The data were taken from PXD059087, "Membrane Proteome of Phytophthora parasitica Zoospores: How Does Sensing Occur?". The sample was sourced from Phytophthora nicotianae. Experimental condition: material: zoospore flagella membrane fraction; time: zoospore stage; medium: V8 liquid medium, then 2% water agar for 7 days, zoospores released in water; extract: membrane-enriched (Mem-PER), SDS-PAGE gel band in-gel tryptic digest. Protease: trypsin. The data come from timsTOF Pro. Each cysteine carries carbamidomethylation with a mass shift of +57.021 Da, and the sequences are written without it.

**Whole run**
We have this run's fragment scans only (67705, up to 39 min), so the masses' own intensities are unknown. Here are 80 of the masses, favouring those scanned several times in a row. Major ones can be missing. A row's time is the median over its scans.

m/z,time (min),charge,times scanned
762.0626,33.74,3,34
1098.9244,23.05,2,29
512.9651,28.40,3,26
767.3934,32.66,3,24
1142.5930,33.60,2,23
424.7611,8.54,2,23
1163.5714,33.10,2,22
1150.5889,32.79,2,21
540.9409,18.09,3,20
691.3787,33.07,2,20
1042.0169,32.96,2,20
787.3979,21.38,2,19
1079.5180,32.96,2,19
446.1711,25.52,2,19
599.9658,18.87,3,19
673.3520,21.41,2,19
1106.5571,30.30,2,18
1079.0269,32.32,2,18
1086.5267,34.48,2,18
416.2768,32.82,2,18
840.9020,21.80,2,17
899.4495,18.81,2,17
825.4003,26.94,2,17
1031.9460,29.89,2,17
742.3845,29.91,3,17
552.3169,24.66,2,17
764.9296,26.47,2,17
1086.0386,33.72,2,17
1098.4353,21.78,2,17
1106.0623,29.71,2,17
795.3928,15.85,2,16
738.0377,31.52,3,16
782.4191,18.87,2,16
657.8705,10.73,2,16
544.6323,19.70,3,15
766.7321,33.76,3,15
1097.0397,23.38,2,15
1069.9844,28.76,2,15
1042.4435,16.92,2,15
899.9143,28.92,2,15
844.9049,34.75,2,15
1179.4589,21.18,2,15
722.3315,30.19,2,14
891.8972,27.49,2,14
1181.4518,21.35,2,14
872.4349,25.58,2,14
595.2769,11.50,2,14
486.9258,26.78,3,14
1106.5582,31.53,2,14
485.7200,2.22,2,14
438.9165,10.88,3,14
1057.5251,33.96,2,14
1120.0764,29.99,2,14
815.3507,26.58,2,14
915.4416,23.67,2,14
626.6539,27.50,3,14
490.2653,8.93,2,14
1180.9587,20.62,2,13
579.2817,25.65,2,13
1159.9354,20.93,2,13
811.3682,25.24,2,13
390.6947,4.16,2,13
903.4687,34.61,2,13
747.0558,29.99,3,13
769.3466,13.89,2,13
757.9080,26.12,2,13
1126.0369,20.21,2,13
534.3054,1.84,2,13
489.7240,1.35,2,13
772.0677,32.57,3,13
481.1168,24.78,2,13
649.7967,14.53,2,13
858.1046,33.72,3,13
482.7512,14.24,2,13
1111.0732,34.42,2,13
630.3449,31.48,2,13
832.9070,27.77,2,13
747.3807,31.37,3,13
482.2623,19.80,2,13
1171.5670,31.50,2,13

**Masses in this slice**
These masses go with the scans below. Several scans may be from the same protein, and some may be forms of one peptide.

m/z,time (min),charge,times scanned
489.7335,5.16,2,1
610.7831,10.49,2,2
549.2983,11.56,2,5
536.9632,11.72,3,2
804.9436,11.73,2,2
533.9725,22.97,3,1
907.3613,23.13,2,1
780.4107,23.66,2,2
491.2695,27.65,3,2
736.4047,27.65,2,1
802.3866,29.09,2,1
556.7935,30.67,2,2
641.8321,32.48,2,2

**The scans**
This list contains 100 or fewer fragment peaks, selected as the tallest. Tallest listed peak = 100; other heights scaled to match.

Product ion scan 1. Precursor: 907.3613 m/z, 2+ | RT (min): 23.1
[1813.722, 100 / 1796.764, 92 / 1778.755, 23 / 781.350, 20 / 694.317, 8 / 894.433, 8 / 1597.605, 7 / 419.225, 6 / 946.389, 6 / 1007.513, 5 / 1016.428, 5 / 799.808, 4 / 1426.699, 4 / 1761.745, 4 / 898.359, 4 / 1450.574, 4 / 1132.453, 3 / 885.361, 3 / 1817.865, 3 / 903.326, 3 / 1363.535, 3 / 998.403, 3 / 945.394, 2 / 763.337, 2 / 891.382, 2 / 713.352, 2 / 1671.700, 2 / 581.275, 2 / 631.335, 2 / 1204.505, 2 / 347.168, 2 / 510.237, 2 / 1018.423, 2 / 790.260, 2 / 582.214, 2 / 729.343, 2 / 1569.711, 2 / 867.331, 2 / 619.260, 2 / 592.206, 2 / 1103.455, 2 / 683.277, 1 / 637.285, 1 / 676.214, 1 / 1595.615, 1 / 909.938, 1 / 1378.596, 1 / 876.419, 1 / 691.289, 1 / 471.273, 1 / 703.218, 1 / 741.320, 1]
Candidates, best first: no peptide assigned

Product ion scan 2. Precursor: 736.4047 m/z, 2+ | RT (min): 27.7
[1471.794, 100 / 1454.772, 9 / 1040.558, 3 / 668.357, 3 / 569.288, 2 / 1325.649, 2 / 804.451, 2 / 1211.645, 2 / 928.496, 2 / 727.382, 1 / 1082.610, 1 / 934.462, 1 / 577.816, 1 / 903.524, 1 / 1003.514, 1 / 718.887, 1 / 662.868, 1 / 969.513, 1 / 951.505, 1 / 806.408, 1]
Candidates, best first:
- FGLNHVTSLIENK (good, 90%)
From: 60S ribosomal protein L7a (AM587_10014639, W2IJC0)
Peak identities:
804.45 → y7
903.52 → y8 +V
577.82 → y10^2 +NH
662.87 → y12^2 +GL
569.29 → b5
668.36 → b6 +V
969.51 → b9 +TSL
1082.61 → b10 +I
1211.65 → b11 +E
951.51 → b9-H2O
1471.79 → parent

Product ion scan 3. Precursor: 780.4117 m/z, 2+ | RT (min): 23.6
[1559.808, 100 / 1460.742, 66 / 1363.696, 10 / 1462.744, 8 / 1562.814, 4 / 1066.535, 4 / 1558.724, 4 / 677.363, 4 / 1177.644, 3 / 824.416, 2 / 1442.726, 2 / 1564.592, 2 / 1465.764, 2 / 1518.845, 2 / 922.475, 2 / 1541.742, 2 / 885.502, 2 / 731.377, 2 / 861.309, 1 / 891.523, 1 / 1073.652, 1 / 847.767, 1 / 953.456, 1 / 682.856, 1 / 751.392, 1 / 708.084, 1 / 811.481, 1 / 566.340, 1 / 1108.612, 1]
Candidates, best first:
- VPPSINQFSNTVEK (good, 90%)
From: 60S ribosomal protein L7a (AM587_10014639, W2IJC0)
Peak identities:
824.42 → y7
1066.54 → y9 +NQ
1363.70 → y12 +PSI
1460.74 → y13 +P
1442.73 → y13-H2O
953.46 → b9-NH3
1559.81 → parent

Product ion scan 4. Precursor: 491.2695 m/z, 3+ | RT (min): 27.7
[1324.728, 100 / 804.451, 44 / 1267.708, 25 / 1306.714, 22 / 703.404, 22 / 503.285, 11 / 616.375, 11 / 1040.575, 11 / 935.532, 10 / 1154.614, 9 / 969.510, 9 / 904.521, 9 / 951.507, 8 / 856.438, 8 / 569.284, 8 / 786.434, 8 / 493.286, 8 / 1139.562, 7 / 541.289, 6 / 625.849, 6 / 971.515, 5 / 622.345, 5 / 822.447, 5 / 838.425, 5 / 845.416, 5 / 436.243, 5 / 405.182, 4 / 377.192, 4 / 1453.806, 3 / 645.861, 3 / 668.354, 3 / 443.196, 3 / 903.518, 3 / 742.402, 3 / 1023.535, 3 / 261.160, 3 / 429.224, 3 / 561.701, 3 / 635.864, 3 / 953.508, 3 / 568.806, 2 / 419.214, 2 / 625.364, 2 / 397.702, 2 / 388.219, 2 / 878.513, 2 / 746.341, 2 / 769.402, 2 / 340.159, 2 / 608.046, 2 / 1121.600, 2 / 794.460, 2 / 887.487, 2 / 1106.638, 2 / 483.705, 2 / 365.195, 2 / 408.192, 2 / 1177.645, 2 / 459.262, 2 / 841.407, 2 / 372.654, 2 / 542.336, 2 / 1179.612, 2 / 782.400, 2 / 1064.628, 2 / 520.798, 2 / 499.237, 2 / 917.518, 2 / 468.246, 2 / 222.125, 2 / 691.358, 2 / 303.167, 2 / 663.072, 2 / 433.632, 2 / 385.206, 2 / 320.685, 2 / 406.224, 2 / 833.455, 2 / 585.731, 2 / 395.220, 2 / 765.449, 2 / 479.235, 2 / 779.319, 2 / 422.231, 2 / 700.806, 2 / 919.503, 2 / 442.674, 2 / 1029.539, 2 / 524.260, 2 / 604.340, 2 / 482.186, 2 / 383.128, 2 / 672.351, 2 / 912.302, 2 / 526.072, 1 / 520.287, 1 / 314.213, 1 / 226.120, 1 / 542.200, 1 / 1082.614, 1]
Same neutral mass as scan 2, in a different charge state and at about the same time. Recurring here: that scan's b5, b6, b9, b10, y7 and y8.
Candidates, best first:
- FGLNHVTSLIENK (firm, 99%)
From: 60S ribosomal protein L7a (AM587_10014639, W2IJC0)
Peak identities:
261.16 → y2 +NK
503.29 → y4 +IE
616.38 → y5 +L
703.40 → y6 +S
804.45 → y7 +T
903.52 → y8 +V
1040.58 → y9 +H
520.80 → y9^2
1154.61 → y10 +N
1267.71 → y11 +L
1324.73 → y12 +G
569.28 → b5
668.35 → b6 +V
769.40 → b7 +T
385.21 → b7^2
856.44 → b8 +S
969.51 → b9 +L
1082.61 → b10 +I
786.43 → y7-H2O
568.81 → y10-H2O^2
625.85 → y11-NH3^2
1306.71 → y12-H2O
838.43 → b8-H2O
951.51 → b9-H2O
541.29 → a5
365.20 → int. LNH

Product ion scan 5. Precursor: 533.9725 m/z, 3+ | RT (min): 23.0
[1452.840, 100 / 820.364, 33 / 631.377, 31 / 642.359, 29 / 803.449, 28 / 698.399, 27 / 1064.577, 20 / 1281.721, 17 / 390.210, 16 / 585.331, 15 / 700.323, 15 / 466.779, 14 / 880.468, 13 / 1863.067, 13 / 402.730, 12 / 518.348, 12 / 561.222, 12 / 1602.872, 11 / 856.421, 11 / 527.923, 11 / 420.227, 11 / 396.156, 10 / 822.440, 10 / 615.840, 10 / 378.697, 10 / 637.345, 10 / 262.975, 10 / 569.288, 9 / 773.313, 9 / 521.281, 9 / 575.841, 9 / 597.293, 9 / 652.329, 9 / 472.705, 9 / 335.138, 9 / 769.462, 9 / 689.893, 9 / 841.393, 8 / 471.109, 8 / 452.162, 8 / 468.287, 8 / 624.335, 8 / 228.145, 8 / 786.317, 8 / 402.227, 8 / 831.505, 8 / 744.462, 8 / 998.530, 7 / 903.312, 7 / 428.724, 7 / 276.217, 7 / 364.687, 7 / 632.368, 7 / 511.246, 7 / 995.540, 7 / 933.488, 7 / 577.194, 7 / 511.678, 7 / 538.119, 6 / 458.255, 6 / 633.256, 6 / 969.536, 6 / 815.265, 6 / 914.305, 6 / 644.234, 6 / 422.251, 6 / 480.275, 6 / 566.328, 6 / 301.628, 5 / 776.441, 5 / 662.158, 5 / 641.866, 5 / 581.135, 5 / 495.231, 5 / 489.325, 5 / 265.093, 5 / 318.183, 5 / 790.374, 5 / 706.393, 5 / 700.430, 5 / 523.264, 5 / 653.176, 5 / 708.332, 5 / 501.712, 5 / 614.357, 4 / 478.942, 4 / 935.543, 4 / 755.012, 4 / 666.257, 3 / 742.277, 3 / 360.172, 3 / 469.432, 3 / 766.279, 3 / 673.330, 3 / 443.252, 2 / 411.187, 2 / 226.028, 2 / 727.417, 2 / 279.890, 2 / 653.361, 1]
Against scan 4, this peptide measures about 128.11 Da heavier. Recurring here: scan 4's b5 and b8. Shifted by that mass: scan 4's y6 to 831.51 (y7 here), y12 to 1452.84 (y13 here).
Candidates, best first:
- FGLNHVTSLIENKK (firm, 99%)
From: 60S ribosomal protein L7a (AM587_10014639, W2IJC0)
Peak identities:
631.38 → y5
744.46 → y6 +L
831.51 → y7 +S
466.78 → y8^2 +T
641.87 → y11^2 +NHV
698.40 → y12^2 +L
1452.84 → y13 +G
318.18 → b3 +FGL
569.29 → b5 +NH
856.42 → b8 +VTS
428.72 → b8^2
969.54 → b9 +L
614.36 → y5-NH3
458.26 → y8-NH3^2
575.84 → y10-H2O^2
689.89 → y12-NH3^2
1064.58 → b10-H2O
443.25 → int. SLIE

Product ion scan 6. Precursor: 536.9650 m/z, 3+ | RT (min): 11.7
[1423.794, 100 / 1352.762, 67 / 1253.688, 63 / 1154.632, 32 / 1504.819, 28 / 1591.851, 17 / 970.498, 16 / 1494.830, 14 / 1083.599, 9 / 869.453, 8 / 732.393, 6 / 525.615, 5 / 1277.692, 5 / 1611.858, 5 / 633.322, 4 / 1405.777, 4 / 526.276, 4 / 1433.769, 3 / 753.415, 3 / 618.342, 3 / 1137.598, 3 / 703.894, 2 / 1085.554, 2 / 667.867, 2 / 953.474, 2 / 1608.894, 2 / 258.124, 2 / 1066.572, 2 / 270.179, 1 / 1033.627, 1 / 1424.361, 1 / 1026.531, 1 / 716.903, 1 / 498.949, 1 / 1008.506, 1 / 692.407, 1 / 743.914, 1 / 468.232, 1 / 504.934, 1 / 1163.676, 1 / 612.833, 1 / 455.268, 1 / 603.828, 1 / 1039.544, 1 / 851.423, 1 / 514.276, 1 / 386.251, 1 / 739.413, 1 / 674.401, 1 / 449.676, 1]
Candidates, best first:
- NAAVVALTHVNKEDK (firm, 99%)
From: 60S ribosomal protein L7a (AM587_10014639, W2IJC0)
Peak identities:
633.32 → y5
732.39 → y6 +V
869.45 → y7 +H
970.50 → y8 +T
1083.60 → y9 +L
1154.63 → y10 +A
1253.69 → y11 +V
1352.76 → y12 +V
1423.79 → y13 +A
1494.83 → y14 +A
498.95 → y14^3
455.27 → b5
953.47 → y8-NH3
1066.57 → y9-NH3
1137.60 → y10-NH3
618.34 → y11-H2O^2
667.87 → y12-H2O^2
1405.78 → y13-H2O
703.89 → y13-NH3^2
739.41 → y14-NH3^2

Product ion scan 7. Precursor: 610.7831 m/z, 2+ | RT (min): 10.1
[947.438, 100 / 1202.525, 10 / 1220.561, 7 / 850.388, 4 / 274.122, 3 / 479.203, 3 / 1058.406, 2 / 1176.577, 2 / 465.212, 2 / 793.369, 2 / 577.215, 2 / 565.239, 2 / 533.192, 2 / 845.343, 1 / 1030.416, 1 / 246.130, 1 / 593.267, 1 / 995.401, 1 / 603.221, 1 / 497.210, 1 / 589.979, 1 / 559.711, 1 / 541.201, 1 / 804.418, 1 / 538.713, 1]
Candidates, best first:
- CIPGSQVCSGR (good, 85%)
- other (speculative, 15%)
From: EGF-like domain-containing protein (L914_20395, W2M749)
Peak identities:
479.20 → y4
793.37 → y7 +SQV
850.39 → y8 +G
947.44 → y9 +P
274.12 → b2 +CI
465.21 → y9-H2O^2
246.13 → a2
1220.56 → parent

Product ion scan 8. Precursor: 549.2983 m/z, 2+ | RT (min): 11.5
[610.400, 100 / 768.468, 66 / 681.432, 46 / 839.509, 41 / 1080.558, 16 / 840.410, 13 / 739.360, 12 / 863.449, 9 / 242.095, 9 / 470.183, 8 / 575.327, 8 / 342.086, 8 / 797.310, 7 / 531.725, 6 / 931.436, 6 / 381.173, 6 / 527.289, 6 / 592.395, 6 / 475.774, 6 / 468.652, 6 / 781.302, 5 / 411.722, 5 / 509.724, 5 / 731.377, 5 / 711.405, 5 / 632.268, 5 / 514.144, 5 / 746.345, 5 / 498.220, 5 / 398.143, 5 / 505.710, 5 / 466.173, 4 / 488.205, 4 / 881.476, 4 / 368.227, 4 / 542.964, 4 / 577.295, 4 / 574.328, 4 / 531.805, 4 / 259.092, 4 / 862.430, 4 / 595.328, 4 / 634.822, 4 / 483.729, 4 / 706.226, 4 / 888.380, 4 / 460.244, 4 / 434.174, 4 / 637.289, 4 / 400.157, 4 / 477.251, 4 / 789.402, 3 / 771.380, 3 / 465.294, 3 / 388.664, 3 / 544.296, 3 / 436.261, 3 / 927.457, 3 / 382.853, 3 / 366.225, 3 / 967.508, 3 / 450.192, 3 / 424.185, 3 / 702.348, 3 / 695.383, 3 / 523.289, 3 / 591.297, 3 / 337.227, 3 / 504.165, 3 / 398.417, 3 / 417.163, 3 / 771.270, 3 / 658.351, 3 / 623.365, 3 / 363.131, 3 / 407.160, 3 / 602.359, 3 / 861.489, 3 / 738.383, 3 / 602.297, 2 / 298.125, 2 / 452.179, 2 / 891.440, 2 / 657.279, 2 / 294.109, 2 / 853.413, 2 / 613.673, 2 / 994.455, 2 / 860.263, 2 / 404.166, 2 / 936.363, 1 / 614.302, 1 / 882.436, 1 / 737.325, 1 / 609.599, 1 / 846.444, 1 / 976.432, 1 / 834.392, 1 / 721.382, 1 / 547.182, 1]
Candidates, best first:
- EEASAPPAVVK (good, 90%)
From: 60S ribosomal protein L7a (AM587_10014639, W2IJC0)
Peak identities:
610.40 → y6
681.43 → y7 +A
768.47 → y8 +S
839.51 → y9 +A
259.09 → b2 +EE
417.16 → b4 +AS
488.21 → b5 +A
475.77 → y10-H2O^2
470.18 → b5-H2O
834.39 → b9-H2O

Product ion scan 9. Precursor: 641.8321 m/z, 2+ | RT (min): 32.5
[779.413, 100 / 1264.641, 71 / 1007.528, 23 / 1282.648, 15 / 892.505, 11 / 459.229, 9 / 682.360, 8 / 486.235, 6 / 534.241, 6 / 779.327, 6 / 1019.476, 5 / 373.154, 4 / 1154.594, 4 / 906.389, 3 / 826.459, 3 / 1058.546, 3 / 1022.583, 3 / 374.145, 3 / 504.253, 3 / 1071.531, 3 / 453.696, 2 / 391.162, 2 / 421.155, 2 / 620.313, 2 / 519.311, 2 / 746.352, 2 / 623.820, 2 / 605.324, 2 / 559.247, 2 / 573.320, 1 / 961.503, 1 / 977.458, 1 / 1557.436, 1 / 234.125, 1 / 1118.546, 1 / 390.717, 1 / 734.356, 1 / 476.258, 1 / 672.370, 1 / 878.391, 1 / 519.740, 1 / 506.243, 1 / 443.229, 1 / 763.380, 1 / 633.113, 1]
Candidates, best first:
- QFDIPYCIVK (firm, 99%)
From: 60S ribosomal protein L7a (AM587_10014639, W2IJC0)
Peak identities:
682.36 → y5
779.41 → y6 +P
892.51 → y7 +I
1007.53 → y8 +D
1154.59 → y9 +F
391.16 → b3 +QFD
373.15 → b3-H2O
486.24 → b4-H2O
746.35 → b6-H2O
906.39 → b7-H2O
1019.48 → b8-H2O
1118.55 → b9-H2O
1282.65 → parent
421.16 → int. PYC
534.24 → int. IPYC

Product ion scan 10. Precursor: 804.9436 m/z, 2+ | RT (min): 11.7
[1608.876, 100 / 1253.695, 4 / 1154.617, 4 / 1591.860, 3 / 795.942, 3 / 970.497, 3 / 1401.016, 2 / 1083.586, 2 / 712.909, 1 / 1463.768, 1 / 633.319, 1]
The same neutral mass as scan 6, in a different charge state and at about the same time. The peaks in common include scan 6's y5, y8, y9, y10 and y11.
Candidates, best first:
- NAAVVALTHVNKEDK (good, 90%)
From: 60S ribosomal protein L7a (AM587_10014639, W2IJC0)
Peak identities:
633.32 → y5
970.50 → y8 +THV
1083.59 → y9 +L
1154.62 → y10 +A
1253.70 → y11 +V
795.94 → parent-H2O^2
1608.88 → parent

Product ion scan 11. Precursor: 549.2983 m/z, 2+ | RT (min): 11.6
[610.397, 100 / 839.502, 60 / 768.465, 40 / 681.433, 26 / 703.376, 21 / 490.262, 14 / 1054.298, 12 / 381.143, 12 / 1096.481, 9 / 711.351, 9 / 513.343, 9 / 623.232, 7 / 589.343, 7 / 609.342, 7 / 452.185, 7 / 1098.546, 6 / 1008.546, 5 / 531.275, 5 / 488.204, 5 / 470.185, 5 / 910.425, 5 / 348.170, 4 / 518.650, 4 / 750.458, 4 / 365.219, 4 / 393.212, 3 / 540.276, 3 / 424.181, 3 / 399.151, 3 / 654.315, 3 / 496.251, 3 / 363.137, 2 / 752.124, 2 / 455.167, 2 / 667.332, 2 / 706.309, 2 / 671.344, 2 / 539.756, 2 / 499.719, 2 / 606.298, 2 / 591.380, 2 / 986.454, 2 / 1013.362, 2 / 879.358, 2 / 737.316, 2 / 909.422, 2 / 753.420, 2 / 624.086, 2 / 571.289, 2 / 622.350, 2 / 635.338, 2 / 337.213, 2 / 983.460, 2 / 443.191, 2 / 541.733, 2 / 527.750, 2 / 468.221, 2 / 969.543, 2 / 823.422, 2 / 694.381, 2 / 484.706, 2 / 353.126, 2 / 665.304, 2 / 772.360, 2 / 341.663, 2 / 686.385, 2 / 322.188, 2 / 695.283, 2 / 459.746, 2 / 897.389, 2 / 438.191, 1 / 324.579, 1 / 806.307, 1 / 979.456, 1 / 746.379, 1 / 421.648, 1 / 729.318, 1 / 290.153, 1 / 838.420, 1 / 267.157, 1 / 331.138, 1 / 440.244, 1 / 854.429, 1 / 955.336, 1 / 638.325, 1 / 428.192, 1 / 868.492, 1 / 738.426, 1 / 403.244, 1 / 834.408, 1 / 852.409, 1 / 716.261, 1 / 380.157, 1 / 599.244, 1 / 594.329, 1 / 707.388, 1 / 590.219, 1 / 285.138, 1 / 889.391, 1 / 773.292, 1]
The same precursor as scan 8 and at about the same time. The peaks in common include scan 8's b5, y6, y7, y8 and y9.
Candidates, best first:
- EEASAPPAVVK (firm, 99%)
From: 60S ribosomal protein L7a (AM587_10014639, W2IJC0)
Peak identities:
513.34 → y5
610.40 → y6 +P
681.43 → y7 +A
768.47 → y8 +S
839.50 → y9 +A
488.20 → b5
852.41 → b9
750.46 → y8-H2O
399.15 → b4-H2O
470.19 → b5-H2O
834.41 → b9-H2O
365.22 → int. PPAV

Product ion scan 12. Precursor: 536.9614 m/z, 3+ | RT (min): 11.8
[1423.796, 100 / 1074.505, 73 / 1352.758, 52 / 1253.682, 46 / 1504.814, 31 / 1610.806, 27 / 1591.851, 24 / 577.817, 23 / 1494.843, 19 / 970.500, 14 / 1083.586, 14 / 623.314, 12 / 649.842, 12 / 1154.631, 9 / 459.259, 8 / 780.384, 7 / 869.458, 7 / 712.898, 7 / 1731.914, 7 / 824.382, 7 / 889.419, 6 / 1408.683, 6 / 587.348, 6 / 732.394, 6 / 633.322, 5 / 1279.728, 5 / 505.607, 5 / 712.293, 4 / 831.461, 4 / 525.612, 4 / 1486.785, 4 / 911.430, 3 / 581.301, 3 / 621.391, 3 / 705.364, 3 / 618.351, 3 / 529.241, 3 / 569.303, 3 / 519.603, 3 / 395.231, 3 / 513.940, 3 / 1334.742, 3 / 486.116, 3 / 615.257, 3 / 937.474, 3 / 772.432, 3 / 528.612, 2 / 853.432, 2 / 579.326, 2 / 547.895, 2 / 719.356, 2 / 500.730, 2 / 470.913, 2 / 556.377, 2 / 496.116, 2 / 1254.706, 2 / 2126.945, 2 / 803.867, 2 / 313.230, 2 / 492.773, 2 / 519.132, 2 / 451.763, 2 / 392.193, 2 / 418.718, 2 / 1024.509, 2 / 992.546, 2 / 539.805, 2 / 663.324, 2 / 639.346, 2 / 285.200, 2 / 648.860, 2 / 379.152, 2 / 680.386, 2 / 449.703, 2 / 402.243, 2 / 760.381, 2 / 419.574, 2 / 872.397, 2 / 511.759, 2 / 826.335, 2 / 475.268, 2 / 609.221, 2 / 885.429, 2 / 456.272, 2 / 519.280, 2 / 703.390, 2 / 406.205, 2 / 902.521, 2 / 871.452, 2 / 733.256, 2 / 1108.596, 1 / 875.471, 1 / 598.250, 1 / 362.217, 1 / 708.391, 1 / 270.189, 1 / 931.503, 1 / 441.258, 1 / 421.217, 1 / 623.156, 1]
Same neutral mass as scan 10, at another charge and at about the same time. Shared peaks include scan 10's y5, y8, y9, y10 and y11.
Candidates, best first:
- NAAVVALTHVNKEDK (firm, 99%)
From: 60S ribosomal protein L7a (AM587_10014639, W2IJC0)
Peak identities:
519.28 → y4
633.32 → y5 +N
732.39 → y6 +V
869.46 → y7 +H
970.50 → y8 +T
1083.59 → y9 +L
1154.63 → y10 +A
577.82 → y10^2
1253.68 → y11 +V
1352.76 → y12 +V
1423.80 → y13 +A
475.27 → y13^3
1494.84 → y14 +A
569.30 → y10-NH3^2
618.35 → y11-H2O^2
1334.74 → y12-H2O
703.39 → y13-H2O^2
Looks chimeric with: ALQHCVAMLKPGTGK, charge 3, m/z 537.63; its peaks: y5 459.26, b7 780.38, y9 902.52, b8 911.43, b9 1024.51

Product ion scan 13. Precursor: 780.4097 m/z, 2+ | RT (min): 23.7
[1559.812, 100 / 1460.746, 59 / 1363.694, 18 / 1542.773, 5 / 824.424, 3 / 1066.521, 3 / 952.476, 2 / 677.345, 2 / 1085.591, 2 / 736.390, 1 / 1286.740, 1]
The same precursor as scan 3 and at about the same time. Recurring here: that scan's y7, y9, y12 and y13.
Candidates, best first:
- VPPSINQFSNTVEK (good, 90%)
From: 60S ribosomal protein L7a (AM587_10014639, W2IJC0)
Peak identities:
677.35 → y6
824.42 → y7 +F
952.48 → y8 +Q
1066.52 → y9 +N
1363.69 → y12 +PSI
1460.75 → y13 +P
1559.81 → parent

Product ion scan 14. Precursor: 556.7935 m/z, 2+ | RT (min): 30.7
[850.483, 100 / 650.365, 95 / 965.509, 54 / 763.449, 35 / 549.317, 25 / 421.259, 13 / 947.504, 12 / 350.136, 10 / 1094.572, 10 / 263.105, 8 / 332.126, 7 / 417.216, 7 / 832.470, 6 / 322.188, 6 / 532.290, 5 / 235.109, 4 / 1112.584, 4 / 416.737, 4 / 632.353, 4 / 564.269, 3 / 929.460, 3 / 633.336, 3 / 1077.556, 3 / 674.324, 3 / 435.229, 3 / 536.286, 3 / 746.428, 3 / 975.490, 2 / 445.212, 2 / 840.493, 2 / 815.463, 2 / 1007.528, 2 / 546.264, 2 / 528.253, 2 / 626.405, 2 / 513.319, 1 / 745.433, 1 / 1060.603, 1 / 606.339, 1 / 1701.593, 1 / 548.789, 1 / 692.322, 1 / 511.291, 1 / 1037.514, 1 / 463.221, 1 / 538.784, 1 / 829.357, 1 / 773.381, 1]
Candidates, best first:
- FDSLTQVFR (firm, 99%)
From: 60S ribosomal protein L7a (AM587_10014639, W2IJC0)
Peak identities:
322.19 → y2 +FR
421.26 → y3 +V
549.32 → y4 +Q
650.37 → y5 +T
763.45 → y6 +L
850.48 → y7 +S
965.51 → y8 +D
263.11 → b2 +FD
350.14 → b3 +S
463.22 → b4 +L
564.27 → b5 +T
692.32 → b6 +Q
532.29 → y4-NH3
632.35 → y5-H2O
633.34 → y5-NH3
745.43 → y6-H2O
746.43 → y6-NH3
832.47 → y7-H2O
416.74 → y7-H2O^2
947.50 → y8-H2O
332.13 → b3-H2O
445.21 → b4-H2O
546.26 → b5-H2O
674.32 → b6-H2O
773.38 → b7-H2O
235.11 → a2
435.23 → a4
1112.58 → parent

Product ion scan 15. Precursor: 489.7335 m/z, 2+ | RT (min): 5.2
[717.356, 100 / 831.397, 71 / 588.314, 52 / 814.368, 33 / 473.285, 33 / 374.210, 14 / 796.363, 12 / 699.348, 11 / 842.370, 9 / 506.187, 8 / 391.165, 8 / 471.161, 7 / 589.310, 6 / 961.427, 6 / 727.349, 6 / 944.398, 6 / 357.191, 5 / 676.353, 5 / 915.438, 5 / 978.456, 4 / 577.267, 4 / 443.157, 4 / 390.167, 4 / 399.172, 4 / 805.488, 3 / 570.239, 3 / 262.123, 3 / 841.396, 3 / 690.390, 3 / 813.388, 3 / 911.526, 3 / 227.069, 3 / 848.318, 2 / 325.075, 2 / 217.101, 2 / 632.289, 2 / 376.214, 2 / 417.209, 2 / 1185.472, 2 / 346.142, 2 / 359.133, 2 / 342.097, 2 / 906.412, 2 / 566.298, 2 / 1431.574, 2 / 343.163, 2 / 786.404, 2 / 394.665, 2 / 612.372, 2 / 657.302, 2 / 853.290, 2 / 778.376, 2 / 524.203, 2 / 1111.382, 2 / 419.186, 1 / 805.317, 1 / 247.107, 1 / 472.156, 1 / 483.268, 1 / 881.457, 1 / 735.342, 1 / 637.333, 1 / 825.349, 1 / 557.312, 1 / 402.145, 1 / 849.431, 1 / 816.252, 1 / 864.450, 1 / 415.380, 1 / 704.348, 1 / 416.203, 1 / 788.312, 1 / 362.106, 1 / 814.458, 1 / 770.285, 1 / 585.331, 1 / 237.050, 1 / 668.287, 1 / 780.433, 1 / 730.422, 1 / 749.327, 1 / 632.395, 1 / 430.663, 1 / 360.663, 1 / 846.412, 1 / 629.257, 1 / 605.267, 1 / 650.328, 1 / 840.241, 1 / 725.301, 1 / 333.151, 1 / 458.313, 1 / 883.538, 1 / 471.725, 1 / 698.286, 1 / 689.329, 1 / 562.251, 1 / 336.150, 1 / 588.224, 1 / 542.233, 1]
Candidates, best first:
- FNEDVQAR (firm, 98%)
From: 60S ribosomal protein L7a (AM587_10014639, W2IJC0)
Peak identities:
374.21 → y3 +QAR
473.29 → y4 +V
588.31 → y5 +D
717.36 → y6 +E
831.40 → y7 +N
416.20 → y7^2
262.12 → b2 +FN
391.17 → b3 +E
506.19 → b4 +D
605.27 → b5 +V
357.19 → y3-NH3
699.35 → y6-H2O
813.39 → y7-H2O
814.37 → y7-NH3
588.22 → b5-NH3
577.27 → a5
343.16 → int. DVQ

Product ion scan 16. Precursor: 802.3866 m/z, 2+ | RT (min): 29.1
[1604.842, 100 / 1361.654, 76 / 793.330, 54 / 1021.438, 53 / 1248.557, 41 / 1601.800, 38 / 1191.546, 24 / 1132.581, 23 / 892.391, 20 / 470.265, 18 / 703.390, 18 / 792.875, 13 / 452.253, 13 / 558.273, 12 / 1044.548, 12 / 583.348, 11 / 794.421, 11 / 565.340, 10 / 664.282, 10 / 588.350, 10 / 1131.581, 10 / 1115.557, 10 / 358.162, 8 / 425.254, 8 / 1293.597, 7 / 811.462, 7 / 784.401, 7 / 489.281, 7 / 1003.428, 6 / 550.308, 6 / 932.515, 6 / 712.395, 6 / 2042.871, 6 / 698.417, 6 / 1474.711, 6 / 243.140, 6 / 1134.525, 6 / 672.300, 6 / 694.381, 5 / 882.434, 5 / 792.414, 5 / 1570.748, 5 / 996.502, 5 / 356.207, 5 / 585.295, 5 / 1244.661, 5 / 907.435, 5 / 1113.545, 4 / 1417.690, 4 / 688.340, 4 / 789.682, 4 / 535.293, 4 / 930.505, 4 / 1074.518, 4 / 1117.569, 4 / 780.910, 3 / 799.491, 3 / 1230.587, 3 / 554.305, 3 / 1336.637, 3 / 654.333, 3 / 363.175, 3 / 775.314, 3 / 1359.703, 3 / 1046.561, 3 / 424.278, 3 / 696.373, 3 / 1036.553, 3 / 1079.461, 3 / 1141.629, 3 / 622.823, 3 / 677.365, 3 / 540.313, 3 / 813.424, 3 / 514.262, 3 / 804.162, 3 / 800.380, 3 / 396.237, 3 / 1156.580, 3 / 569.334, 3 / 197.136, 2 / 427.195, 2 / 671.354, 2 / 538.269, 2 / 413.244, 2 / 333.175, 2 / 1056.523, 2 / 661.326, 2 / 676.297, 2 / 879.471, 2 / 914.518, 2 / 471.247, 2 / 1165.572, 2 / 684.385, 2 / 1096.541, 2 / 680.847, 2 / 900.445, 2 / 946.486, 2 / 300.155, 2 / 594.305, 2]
Candidates, best first:
- ELLGGIEVETDDGEK (firm, 99%)
From: Sidoreflexin (AM587_10016271, W2KCE0)
Peak identities:
333.18 → y3 +GEK
664.28 → y6 +TDD
793.33 → y7 +E
892.39 → y8 +V
1021.44 → y9 +E
1134.53 → y10 +I
1191.55 → y11 +G
1248.56 → y12 +G
1361.65 → y13 +L
413.24 → b4
470.27 → b5 +G
583.35 → b6 +I
712.40 → b7 +E
811.46 → b8 +V
1156.58 → b11 +ETD
775.31 → y7-H2O
1003.43 → y9-H2O
452.25 → b5-H2O
565.34 → b6-H2O
694.38 → b7-H2O
300.16 → int. GIE
Looks chimeric with: EIDISNQVDVSNLR, charge 2, m/z 801.42; its peaks: b3 358.16, b4 471.25, y4 489.28, y5 588.35, b7 800.38, y8 930.51, y9 1044.55, b10 1113.55, y10 1131.58, y11 1244.66, y12 1359.70

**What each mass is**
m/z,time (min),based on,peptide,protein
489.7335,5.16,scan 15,FNEDVQAR,60S ribosomal protein L7a (W2IJC0)
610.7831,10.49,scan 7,CIPGSQVCSGR,EGF-like domain-containing protein (W2M749)
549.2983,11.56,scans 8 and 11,EEASAPPAVVK,60S ribosomal protein L7a (W2IJC0)
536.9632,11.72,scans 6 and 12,NAAVVALTHVNKEDK,60S ribosomal protein L7a (W2IJC0)
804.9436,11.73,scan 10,NAAVVALTHVNKEDK,60S ribosomal protein L7a (W2IJC0)
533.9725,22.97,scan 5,FGLNHVTSLIENKK,60S ribosomal protein L7a (W2IJC0)
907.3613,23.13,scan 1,no label,-
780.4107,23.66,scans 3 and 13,VPPSINQFSNTVEK,60S ribosomal protein L7a (W2IJC0)
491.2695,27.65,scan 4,FGLNHVTSLIENK,60S ribosomal protein L7a (W2IJC0)
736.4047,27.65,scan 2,FGLNHVTSLIENK,60S ribosomal protein L7a (W2IJC0)
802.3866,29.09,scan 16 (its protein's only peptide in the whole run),ELLGGIEVETDDGEK,Sidoreflexin (W2KCE0) (rests on one peptide)
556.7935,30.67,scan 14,FDSLTQVFR,60S ribosomal protein L7a (W2IJC0)
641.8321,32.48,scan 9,QFDIPYCIVK,60S ribosomal protein L7a (W2IJC0)

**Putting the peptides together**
- Scans 2, 3, 4, 5, 6, 8, 9, 10, 11, 12, 13, 14 and 15: 8 peptides of 60S ribosomal protein L7a (AM587_10014639, W2IJC0). These scans cover residues 78-91, 124-148, 173-182, 195-209, 212-220 and 223-230 of its 263 residues.